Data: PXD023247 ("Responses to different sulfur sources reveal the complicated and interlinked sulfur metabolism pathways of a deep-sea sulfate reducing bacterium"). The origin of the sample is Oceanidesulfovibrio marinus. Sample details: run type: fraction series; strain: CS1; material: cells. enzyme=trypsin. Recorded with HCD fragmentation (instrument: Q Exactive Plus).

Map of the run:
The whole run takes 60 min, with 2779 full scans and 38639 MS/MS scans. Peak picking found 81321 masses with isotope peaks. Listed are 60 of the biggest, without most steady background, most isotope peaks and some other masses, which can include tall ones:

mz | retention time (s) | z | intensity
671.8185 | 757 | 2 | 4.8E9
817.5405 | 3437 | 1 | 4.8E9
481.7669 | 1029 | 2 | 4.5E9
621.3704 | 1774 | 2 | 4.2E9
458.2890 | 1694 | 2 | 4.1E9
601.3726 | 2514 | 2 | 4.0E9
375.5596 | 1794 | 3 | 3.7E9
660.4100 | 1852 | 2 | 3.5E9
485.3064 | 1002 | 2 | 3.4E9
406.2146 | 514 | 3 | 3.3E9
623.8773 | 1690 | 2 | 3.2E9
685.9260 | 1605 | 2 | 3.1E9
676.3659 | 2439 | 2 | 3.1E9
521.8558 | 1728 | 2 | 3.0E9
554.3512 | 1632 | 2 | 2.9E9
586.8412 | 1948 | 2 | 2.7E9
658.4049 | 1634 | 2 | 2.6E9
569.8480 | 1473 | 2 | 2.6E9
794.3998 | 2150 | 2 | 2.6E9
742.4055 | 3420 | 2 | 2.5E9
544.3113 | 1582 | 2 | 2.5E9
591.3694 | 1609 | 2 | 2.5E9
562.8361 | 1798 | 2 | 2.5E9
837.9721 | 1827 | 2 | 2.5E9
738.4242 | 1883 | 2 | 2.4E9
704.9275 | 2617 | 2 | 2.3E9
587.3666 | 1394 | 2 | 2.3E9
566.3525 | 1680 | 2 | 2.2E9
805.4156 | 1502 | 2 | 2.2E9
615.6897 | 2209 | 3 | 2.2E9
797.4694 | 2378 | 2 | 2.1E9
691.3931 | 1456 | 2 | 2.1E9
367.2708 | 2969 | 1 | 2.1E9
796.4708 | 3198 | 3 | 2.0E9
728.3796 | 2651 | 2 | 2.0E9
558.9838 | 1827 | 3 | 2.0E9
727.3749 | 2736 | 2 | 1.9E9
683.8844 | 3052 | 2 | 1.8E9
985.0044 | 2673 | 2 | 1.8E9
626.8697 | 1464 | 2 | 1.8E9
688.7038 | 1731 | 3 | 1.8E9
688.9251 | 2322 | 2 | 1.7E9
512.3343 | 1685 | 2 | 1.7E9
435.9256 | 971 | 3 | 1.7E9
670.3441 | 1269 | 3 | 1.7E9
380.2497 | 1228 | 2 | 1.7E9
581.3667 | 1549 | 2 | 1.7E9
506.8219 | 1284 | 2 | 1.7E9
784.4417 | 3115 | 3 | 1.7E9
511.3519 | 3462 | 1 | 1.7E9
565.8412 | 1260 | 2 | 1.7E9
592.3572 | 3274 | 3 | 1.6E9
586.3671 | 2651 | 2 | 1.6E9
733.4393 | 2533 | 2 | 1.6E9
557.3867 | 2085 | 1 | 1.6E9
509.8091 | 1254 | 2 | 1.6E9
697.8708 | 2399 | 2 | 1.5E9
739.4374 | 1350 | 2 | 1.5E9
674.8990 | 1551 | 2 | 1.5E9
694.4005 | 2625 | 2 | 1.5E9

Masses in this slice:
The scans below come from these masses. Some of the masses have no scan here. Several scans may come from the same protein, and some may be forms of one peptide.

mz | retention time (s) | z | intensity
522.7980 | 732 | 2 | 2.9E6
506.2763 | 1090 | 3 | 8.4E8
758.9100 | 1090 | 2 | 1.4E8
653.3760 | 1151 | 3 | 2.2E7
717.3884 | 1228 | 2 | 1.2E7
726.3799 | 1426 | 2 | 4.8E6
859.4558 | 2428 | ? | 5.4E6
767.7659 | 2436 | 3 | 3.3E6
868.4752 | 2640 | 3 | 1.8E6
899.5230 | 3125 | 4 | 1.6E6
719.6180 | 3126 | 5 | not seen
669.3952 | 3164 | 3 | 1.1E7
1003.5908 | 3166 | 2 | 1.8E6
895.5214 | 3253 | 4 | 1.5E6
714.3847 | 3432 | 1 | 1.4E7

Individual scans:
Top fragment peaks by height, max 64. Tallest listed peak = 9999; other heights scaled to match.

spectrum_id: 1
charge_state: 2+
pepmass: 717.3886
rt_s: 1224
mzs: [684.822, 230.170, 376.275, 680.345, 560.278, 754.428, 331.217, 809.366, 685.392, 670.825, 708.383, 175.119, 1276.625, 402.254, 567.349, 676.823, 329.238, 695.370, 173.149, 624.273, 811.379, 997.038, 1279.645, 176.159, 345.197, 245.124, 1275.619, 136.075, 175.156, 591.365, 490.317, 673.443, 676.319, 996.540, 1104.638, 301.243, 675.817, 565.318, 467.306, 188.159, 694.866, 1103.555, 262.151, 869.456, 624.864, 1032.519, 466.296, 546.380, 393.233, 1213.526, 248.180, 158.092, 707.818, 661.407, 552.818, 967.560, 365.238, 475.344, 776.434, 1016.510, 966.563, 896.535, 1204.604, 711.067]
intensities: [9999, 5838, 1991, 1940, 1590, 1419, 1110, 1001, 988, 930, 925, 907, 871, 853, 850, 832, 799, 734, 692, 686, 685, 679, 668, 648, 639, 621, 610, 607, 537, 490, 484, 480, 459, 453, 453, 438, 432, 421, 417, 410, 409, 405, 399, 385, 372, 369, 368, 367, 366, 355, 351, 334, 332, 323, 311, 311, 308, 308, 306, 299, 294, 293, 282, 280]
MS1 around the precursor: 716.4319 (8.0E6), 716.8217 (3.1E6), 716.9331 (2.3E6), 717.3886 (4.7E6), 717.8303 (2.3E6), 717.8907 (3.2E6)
Proposed peptide: [TMT6plex]-TAYDYTNK[TMT6plex]
P(correct): 99%
Alternative assignments: none in contention
Fragment ions:
376.275: y1 +K[TMT6plex]
490.317: y2 +N
591.365: y3 +T
754.428: y4 +Y
869.456: y5 +D
1032.519: y6 +Y
1103.555: y7 +A
331.217: b1 +[TMT6plex]-T
402.254: b2 +A
565.318: b3 +Y
680.345: b4 +D
708.383: precursor-18(2+)
136.075: imm Y
230.170: cleaved tag

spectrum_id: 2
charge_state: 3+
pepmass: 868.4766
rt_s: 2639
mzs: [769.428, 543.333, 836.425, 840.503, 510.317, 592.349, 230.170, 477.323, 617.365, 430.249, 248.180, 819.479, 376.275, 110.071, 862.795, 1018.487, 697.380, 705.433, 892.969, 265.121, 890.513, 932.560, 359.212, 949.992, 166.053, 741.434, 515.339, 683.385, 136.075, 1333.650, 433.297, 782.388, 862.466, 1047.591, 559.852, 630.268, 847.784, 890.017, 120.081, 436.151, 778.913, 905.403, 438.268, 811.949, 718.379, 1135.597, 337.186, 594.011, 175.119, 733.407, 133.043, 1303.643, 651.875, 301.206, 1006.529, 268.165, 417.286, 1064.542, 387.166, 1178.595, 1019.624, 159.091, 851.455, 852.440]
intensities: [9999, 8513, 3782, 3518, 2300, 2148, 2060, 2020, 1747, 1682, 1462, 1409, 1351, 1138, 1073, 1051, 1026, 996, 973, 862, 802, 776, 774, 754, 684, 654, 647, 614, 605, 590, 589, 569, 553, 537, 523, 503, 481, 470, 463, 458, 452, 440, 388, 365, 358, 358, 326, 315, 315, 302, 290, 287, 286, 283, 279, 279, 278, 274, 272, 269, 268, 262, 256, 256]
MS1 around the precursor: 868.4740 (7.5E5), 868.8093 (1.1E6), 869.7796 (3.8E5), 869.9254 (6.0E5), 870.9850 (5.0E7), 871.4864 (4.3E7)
Proposed peptide: [TMT6plex]-K[TMT6plex]VFADVDC[Carbamidomethyl]YDLNIDTK[TMT6plex]
P(correct): 99%
Alternative assignments: none in contention
Fragment ions:
376.275: y1 +K[TMT6plex]
477.323: y2 +T
592.349: y3 +D
705.433: y4 +I
819.479: y5 +N
932.560: y6 +L
1047.591: y7 +D
417.286: b3(2+) +[TMT6plex]-K[TMT6plex]VF
1019.624: b5 +AD
510.317: b5(2+)
559.852: b6(2+) +V
617.365: b7(2+) +D
697.380: b8(2+) +C[Carbamidomethyl]
778.913: b9(2+) +Y
836.425: b10(2+) +D
892.969: b11(2+) +L
949.992: b12(2+) +N
1006.529: b13(2+) +I
862.466: precursor-18(3+)
862.795: precursor-17(3+)
120.081: imm F
133.043: imm C(cam)
136.075: imm Y
230.170: cleaved tag

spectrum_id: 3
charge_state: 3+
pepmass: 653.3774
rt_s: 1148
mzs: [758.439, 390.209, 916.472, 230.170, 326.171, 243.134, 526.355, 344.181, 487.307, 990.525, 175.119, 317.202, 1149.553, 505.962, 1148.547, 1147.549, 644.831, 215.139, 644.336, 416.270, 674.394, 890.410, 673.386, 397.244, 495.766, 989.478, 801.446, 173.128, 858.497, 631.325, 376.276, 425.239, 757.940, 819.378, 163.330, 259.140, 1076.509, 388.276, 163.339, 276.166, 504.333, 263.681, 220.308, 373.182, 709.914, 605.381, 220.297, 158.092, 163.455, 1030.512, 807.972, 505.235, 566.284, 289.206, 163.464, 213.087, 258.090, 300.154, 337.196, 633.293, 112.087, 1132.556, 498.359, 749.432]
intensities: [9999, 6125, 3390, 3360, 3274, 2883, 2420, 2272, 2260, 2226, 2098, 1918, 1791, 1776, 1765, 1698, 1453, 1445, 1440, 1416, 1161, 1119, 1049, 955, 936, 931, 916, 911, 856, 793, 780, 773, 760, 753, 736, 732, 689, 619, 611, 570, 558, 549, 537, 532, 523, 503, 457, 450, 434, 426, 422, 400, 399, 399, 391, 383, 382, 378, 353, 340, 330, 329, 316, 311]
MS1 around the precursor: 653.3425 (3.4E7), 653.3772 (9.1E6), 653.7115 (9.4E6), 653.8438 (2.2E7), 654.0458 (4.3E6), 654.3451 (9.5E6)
Proposed peptide: LETVPAK[TMT6plex]PC[Carbamidomethyl]QTQK[TMT6plex]
P(correct): 99%
Alternative assignments: none in contention
Fragment ions:
376.276: y1 +K[TMT6plex]
504.333: y2 +Q
605.381: y3 +T
990.525: y6 +PC[Carbamidomethyl]Q
495.766: y6(2+)
674.394: y7(2+) +K[TMT6plex]
709.914: y8(2+) +A
758.439: y9(2+) +P
807.972: y10(2+) +V
858.497: y11(2+) +T
243.134: b2 +LE
344.181: b3 +T
487.307: y2-17
749.432: y9-18(2+)
326.171: b3-18
425.239: b4-18
215.139: a2
526.355: internal-PAK[TMT6plex]
230.170: cleaved tag

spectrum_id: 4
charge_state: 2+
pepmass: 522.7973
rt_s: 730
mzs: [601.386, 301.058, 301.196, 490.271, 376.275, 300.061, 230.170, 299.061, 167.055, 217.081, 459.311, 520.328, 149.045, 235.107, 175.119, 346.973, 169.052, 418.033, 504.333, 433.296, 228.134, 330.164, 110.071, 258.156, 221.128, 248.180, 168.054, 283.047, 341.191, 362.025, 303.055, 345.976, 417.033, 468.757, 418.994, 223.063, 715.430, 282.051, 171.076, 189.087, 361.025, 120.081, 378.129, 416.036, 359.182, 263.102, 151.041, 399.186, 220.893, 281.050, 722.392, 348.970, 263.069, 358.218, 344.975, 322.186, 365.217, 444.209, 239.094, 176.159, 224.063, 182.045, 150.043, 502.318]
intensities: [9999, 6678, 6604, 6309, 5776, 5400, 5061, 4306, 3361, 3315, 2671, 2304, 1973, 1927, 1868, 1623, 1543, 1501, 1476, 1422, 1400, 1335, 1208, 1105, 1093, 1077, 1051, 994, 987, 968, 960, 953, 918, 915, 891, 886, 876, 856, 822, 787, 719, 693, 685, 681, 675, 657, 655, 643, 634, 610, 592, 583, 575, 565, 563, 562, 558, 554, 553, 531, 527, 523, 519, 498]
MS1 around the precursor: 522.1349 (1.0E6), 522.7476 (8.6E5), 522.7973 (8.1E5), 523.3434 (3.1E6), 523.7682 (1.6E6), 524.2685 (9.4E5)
Proposed peptide: TDLNPQK[TMT6plex]
P(correct): 98%
Alternative assignments: none in contention
Fragment ions:
376.275: y1 +K[TMT6plex]
504.333: y2 +Q
601.386: y3 +P
715.430: y4 +N
358.218: y4(2+)
217.081: b2 +TD
330.164: b3 +L
444.209: b4 +N
189.087: a2
230.170: cleaved tag

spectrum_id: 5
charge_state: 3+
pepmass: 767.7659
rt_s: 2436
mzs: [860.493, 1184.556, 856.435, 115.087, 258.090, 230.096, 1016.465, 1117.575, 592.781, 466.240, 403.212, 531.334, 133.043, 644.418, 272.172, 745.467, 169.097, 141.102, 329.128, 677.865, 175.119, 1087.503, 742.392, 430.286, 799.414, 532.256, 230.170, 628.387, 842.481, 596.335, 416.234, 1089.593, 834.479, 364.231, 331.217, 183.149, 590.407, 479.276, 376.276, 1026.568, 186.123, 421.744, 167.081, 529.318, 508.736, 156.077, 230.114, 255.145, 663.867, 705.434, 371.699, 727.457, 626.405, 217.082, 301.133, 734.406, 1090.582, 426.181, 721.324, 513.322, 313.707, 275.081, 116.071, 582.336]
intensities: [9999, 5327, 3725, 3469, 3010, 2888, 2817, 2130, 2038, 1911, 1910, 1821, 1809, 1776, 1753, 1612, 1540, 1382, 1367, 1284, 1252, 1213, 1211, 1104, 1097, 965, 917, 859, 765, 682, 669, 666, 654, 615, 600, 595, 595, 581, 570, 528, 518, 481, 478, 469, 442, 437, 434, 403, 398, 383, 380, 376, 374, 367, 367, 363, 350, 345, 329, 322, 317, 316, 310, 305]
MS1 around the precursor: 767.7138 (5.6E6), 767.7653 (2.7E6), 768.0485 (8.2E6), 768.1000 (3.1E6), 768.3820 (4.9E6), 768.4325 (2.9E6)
Proposed peptide: [TMT6plex]-K[TMT6plex]APEC[Carbamidomethyl]FYIEDTLK[TMT6plex]
P(correct): 75%
Alternative assignments: another sequence or form 25%
Fragment ions:
376.276: y1 +K[TMT6plex]
590.407: y3 +TL
705.434: y4 +D
834.479: y5 +E
596.335: b6(2+)
677.865: b7(2+) +Y
734.406: b8(2+) +I
856.435: b10(2+) +ED
133.043: imm C(cam)
230.170: cleaved tag

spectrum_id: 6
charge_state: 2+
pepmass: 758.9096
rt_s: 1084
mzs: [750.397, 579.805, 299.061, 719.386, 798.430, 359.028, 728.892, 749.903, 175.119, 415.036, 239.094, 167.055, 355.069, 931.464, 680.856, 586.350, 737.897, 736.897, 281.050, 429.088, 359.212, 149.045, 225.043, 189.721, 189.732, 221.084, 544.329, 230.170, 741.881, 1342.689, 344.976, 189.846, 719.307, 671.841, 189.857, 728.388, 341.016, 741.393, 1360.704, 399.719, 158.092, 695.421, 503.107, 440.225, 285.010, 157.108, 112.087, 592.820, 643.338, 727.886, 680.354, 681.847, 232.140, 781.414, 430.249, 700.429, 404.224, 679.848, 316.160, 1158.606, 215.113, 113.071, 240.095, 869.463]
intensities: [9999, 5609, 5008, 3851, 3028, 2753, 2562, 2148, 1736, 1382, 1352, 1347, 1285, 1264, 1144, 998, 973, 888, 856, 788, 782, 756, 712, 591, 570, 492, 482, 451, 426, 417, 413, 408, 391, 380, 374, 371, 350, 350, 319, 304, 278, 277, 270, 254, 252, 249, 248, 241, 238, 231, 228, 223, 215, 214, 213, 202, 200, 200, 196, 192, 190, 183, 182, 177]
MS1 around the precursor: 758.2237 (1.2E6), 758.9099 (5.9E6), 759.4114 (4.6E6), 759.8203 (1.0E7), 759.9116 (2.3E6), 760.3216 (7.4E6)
Proposed peptide: [TMT6plex]-EARPDAIMATGR
P(correct): 99%
Alternative assignments: none in contention
Fragment ions:
175.119: y1 +R
232.140: y2 +G
404.224: y4 +AT
719.386: y7 +AIM
931.464: y9 +PD
1158.606: y11 +AR
579.805: y11(2+)
359.212: b1 +[TMT6plex]-E
430.249: b2 +A
586.350: b3 +R
798.430: b5 +PD
869.463: b6 +A
592.820: b9(2+) +IMA
643.338: b10(2+) +T
1342.689: b11 +G
157.108: y1-18
158.092: y1-17
215.113: y2-17
316.160: y3-17
749.903: precursor-18(2+)
750.397: precursor-17(2+)
440.225: internal-ARPD
112.087: imm R-17
230.170: cleaved tag

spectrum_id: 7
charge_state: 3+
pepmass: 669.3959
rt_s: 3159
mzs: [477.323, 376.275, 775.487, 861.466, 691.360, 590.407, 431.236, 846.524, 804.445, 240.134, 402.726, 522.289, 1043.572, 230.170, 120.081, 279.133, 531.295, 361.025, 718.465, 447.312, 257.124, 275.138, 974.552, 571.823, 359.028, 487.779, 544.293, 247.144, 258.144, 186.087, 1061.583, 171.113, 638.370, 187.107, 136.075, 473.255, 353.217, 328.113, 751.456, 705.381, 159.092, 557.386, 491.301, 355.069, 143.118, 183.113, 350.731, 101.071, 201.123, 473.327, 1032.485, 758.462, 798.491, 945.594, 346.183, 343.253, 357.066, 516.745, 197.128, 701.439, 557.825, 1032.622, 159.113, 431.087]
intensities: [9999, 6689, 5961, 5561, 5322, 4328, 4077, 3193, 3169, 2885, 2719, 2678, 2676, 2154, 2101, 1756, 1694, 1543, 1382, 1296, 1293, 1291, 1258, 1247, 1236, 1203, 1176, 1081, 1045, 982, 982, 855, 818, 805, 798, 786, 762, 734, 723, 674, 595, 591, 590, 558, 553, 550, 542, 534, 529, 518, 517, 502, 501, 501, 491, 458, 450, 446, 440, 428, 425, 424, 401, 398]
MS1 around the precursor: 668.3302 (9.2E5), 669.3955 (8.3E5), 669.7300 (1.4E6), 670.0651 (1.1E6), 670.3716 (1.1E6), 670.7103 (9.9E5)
Proposed peptide: [TMT6plex]-GADAFLGLSVAGQLTK[TMT6plex]
P(correct): 99%
Alternative assignments: none in contention
Fragment ions:
376.275: y1 +K[TMT6plex]
477.323: y2 +T
590.407: y3 +L
718.465: y4 +Q
775.487: y5 +G
846.524: y6 +A
945.594: y7 +V
1032.622: y8 +S
473.255: b3 +[TMT6plex]-GAD
544.293: b4 +A
691.360: b5 +F
804.445: b6 +L
861.466: b7 +G
974.552: b8 +L
1061.583: b9 +S
701.439: y4-17
350.731: y4-18(2+)
758.462: y5-17
1043.572: b9-18
143.118: internal-LG-28
159.113: internal-SV-28
171.113: internal-LG
183.113: internal-LS-18
186.087: internal-GQ
187.107: internal-SV
201.123: internal-LS
240.134: internal-GLS-18
257.124: internal-AGQ
258.144: internal-GLS
101.071: imm Q
120.081: imm F
230.170: cleaved tag
Probably co-isolated: [TMT6plex]-SLM[Oxidation]QPDDLILFDK[TMT6plex], charge 3, m/z 670.37; its peaks: y2 491.301, y3 638.370, b4 705.381, y4 751.456, b7 1032.485

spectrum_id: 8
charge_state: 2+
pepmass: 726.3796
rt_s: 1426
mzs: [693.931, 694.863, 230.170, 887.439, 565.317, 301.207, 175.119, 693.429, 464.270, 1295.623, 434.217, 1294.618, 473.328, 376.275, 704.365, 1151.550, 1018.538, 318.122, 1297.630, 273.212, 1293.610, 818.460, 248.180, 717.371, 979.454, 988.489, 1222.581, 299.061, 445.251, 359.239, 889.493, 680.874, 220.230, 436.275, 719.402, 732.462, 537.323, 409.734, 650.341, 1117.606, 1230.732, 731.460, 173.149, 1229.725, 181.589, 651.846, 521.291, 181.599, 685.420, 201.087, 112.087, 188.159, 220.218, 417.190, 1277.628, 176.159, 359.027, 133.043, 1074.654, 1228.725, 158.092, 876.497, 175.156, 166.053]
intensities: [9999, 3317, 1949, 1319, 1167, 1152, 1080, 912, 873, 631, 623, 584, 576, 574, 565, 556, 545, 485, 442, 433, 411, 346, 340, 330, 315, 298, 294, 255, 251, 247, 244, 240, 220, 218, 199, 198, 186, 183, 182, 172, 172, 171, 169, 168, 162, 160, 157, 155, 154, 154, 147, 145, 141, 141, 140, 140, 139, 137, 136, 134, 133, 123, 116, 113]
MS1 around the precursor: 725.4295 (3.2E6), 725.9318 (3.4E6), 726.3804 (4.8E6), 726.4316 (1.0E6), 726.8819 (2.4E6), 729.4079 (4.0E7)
Proposed peptide: [TMT6plex]-AYTPGVAEVC[Carbamidomethyl]R
P(correct): 99%
Alternative assignments: none in contention
Fragment ions:
175.119: y1 +R
434.217: y3 +VC[Carbamidomethyl]
887.439: y8
988.489: y9 +T
1151.550: y10 +Y
301.207: b1 +[TMT6plex]-A
464.270: b2 +Y
565.317: b3 +T
818.460: b6 +PGV
889.493: b7 +A
1018.538: b8 +E
1117.606: b9 +V
1277.628: b10 +C[Carbamidomethyl]
158.092: y1-17
318.122: y2-17
417.190: y3-17
273.212: a1
436.275: a2
537.323: a3
717.371: precursor-18(2+)
112.087: imm R-17
133.043: imm C(cam)
230.170: cleaved tag

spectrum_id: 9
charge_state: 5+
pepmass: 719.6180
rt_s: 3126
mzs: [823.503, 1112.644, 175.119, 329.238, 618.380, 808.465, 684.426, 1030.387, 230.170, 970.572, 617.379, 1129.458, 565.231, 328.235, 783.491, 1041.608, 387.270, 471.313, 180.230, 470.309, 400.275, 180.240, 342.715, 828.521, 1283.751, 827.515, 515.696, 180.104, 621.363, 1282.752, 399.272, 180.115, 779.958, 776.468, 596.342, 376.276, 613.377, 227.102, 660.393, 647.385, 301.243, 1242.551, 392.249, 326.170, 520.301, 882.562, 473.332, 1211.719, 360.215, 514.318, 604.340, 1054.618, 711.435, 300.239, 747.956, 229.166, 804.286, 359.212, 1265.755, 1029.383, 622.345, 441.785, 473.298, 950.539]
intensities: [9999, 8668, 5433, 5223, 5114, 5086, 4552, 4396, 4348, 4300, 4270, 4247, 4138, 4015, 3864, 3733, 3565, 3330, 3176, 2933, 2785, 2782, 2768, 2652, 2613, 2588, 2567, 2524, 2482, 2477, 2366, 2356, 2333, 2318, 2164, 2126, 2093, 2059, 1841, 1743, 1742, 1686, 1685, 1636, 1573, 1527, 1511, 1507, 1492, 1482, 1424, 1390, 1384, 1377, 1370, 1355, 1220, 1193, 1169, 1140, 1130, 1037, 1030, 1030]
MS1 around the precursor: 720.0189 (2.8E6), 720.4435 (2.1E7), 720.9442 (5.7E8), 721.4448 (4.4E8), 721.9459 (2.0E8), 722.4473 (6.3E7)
Proposed peptide: [TMT6plex]-GNLVAVVSNGTAVLGLGNIGPAAGK[TMT6plex]PVM[Oxidation]EGK[TMT6plex]
P(correct): 90%
Alternative assignments: none in contention
Fragment ions:
376.276: y1 +K[TMT6plex]
660.393: y8(2+)
779.958: y11(2+) +PAA
520.301: y11(3+)
808.465: y12(2+) +G
950.539: y15(2+) +GNI
514.318: b3 +[TMT6plex]-GNL
684.426: b5 +VA
783.491: b6 +V
882.562: b7 +V
747.956: y11-64(2+)
776.468: y12-64(2+)
230.170: cleaved tag

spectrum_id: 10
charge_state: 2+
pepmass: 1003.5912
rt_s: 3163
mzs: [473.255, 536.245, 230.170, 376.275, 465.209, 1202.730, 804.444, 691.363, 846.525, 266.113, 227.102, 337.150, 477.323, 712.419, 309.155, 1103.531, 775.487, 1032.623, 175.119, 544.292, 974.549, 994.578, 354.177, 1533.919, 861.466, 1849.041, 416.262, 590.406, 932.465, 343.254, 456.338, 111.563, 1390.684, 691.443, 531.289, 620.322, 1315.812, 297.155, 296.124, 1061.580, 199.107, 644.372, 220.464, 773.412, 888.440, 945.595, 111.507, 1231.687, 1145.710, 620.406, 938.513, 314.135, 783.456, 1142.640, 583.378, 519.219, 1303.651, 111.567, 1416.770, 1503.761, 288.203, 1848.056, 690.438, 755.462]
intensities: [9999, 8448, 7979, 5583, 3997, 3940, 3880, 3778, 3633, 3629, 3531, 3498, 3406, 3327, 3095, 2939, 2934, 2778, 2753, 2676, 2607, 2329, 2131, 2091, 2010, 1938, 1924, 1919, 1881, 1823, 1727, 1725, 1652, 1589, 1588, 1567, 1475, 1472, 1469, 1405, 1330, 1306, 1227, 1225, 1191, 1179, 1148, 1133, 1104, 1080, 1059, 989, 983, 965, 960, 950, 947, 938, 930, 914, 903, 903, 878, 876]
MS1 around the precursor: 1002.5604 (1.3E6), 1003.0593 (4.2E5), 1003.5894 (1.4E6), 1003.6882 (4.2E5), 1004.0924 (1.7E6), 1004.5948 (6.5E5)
The same neutral mass as scan 7, at another charge and at about the same time. Recurring here: scan 7's b9, y1, y2, y3, y5, y6, y7 and y8.
Proposed peptide: [TMT6plex]-GADAFLGLSVAGQLTK[TMT6plex]
P(correct): 99%
Alternative assignments: none in contention
Fragment ions:
376.275: y1 +K[TMT6plex]
477.323: y2 +T
590.406: y3 +L
775.487: y5 +GQ
846.525: y6 +A
945.595: y7 +V
1032.623: y8 +S
1145.710: y9 +L
1202.730: y10 +G
1315.812: y11 +L
1533.919: y13 +AF
473.255: b3 +[TMT6plex]-GAD
544.292: b4 +A
691.363: b5 +F
804.444: b6 +L
861.466: b7 +G
974.549: b8 +L
1061.580: b9 +S
1231.687: b11 +VA
1416.770: b13 +GQ
1142.640: b10-18
994.578: precursor-18(2+)
230.170: cleaved tag

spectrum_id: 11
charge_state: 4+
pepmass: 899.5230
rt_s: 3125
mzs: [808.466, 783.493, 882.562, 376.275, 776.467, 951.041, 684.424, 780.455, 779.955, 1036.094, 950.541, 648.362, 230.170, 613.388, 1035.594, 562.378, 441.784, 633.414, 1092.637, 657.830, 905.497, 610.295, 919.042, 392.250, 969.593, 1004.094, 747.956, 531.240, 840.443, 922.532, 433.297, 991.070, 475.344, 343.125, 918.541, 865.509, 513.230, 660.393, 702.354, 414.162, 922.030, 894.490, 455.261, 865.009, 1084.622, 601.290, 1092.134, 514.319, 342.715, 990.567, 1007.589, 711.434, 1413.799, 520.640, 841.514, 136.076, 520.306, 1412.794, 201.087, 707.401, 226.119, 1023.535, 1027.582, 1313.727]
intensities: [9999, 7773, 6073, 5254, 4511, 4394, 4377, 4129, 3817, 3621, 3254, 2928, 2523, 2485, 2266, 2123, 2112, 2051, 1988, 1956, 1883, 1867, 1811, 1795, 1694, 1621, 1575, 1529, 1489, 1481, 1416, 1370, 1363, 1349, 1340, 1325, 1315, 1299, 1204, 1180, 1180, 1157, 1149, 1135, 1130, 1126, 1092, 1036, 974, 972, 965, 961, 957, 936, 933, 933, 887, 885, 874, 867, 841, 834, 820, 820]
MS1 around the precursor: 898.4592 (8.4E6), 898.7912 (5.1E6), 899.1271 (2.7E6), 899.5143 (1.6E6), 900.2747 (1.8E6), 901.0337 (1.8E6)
Against scan 9, the neutral mass is about 1.01 Da heavier. Shared peaks include that scan's b6, b7, y1, y8(2+), y11(2+), y11(3+), y12(2+) and y15(2+).
Proposed peptide: [TMT6plex]-GNLVAVVSN[Deamidated]GTAVLGLGNIGPAAGK[TMT6plex]PVM[Oxidation]EGK[TMT6plex]
P(correct): 98%
Alternative assignments: none in contention
Fragment ions:
376.275: y1 +K[TMT6plex]
433.297: y2 +G
905.497: y6
660.393: y8(2+) +GK[TMT6plex]
779.955: y11(2+) +PAA
520.306: y11(3+)
808.466: y12(2+) +G
865.009: y13(2+) +I
922.030: y14(2+) +N
950.541: y15(2+) +G
1035.594: y17(2+) +GL
1092.134: y18(2+) +L
514.319: b3 +[TMT6plex]-GNL
613.388: b4 +V
684.424: b5 +A
783.493: b6 +V
882.562: b7 +V
969.593: b8 +S
1084.622: b9 +N[Deamidated]
1313.727: b12 +GTA
1412.794: b13 +V
747.956: y11-64(2+)
776.467: y12-64(2+)
918.541: y15-64(2+)
226.119: internal-GPA
230.170: cleaved tag
520.640: y11(3+) 13C
780.455: y11(2+) 13C
865.509: y13(2+) 13C
919.042: y15-64(2+) 13C
922.532: y14(2+) 13C
951.041: y15(2+) 13C
1036.094: y17(2+) 13C
1092.637: y18(2+) 13C
1413.799: b13 13C

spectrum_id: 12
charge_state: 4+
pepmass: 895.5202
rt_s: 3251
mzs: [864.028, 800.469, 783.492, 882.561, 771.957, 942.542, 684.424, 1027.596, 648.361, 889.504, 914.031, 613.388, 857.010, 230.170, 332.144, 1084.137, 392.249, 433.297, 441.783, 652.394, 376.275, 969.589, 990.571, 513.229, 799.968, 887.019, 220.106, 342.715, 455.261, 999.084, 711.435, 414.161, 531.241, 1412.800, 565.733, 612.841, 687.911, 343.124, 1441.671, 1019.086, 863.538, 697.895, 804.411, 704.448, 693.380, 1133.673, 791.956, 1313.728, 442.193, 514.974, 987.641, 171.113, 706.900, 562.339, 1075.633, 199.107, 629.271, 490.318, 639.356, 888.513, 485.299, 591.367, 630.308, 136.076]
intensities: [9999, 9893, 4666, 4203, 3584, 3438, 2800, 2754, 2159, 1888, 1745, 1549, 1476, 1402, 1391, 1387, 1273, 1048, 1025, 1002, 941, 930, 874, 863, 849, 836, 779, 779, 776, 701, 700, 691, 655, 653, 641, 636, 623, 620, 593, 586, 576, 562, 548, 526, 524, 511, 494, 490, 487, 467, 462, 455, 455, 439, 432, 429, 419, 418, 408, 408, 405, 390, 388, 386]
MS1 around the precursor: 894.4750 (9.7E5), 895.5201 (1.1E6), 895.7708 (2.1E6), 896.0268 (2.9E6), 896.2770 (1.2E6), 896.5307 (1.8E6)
Relative to scan 11, this peptide measures about 16.01 Da lighter. The peaks in common include scan 11's b5, b6, b7, b8, b12, b13, y1 and y2. Moved by the same mass, divided by the ion's charge: that scan's y6 to 889.504, y8(2+) to 652.394, y11(2+) to 771.957, y11(3+) to 514.974, y12(2+) to 800.469.
Proposed peptide: [TMT6plex]-GNLVAVVSN[Deamidated]GTAVLGLGNIGPAAGK[TMT6plex]PVMEGK[TMT6plex]
P(correct): 90%
Alternative assignments: none in contention
Fragment ions:
376.275: y1 +K[TMT6plex]
433.297: y2 +G
562.339: y3 +E
693.380: y4 +M
889.504: y6 +PV
652.394: y8(2+) +GK[TMT6plex]
687.911: y9(2+) +A
771.957: y11(2+) +PA
514.974: y11(3+)
800.469: y12(2+) +G
857.010: y13(2+) +I
914.031: y14(2+) +N
942.542: y15(2+) +G
999.084: y16(2+) +L
1027.596: y17(2+) +G
1084.137: y18(2+) +L
1133.673: y19(2+) +V
613.388: b4
684.424: b5 +A
783.492: b6 +V
882.561: b7 +V
969.589: b8 +S
1313.728: b12
1412.800: b13 +V
791.956: y12-17(2+)
990.571: y16-17(2+)
1019.086: y17-17(2+)
1075.633: y18-17(2+)
171.113: internal-VA
230.170: cleaved tag

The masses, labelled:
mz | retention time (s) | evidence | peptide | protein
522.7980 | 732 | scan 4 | TDLNPQK[TMT6plex] | Malate dehydrogenase (A0ABX6NIA6)
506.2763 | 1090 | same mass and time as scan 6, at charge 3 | [TMT6plex]-EARPDAIMATGR | Malate dehydrogenase (A0ABX6NIA6)
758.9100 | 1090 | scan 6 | [TMT6plex]-EARPDAIMATGR | Malate dehydrogenase (A0ABX6NIA6)
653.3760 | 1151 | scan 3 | LETVPAK[TMT6plex]PC[Carbamidomethyl]QTQK[TMT6plex] | Malate dehydrogenase (A0ABX6NIA6)
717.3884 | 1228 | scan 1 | [TMT6plex]-TAYDYTNK[TMT6plex] | Malate dehydrogenase (A0ABX6NIA6)
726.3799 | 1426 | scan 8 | [TMT6plex]-AYTPGVAEVC[Carbamidomethyl]R | Malate dehydrogenase (A0ABX6NIA6)
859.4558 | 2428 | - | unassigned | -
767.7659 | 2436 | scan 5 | [TMT6plex]-K[TMT6plex]APEC[Carbamidomethyl]FYIEDTLK[TMT6plex] (uncertain) | Malate dehydrogenase (A0ABX6NIA6), if the peptide is right
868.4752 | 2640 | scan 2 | [TMT6plex]-K[TMT6plex]VFADVDC[Carbamidomethyl]YDLNIDTK[TMT6plex] | Malate dehydrogenase (A0ABX6NIA6)
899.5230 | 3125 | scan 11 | [TMT6plex]-GNLVAVVSN[Deamidated]GTAVLGLGNIGPAAGK[TMT6plex]PVM[Oxidation]EGK[TMT6plex] | Malate dehydrogenase (A0ABX6NIA6)
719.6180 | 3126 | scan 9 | [TMT6plex]-GNLVAVVSNGTAVLGLGNIGPAAGK[TMT6plex]PVM[Oxidation]EGK[TMT6plex] | Malate dehydrogenase (A0ABX6NIA6)
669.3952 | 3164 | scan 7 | [TMT6plex]-GADAFLGLSVAGQLTK[TMT6plex] | Malate dehydrogenase (A0ABX6NIA6)
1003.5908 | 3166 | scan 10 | [TMT6plex]-GADAFLGLSVAGQLTK[TMT6plex] | Malate dehydrogenase (A0ABX6NIA6)
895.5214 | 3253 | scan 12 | [TMT6plex]-GNLVAVVSN[Deamidated]GTAVLGLGNIGPAAGK[TMT6plex]PVMEGK[TMT6plex] | Malate dehydrogenase (A0ABX6NIA6)
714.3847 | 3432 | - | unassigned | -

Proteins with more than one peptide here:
- Scans 1, 2, 3, 4, 6, 7, 8, 9, 10, 11 and 12: 8 peptides of Malate dehydrogenase (E8L03_13895, A0ABX6NIA6). These scans cover residues 21-33, 38-48, 56-94, 99-114, 230-236, 254-269 and 298-309 of its 440 residues. Scan 5 may belong here too.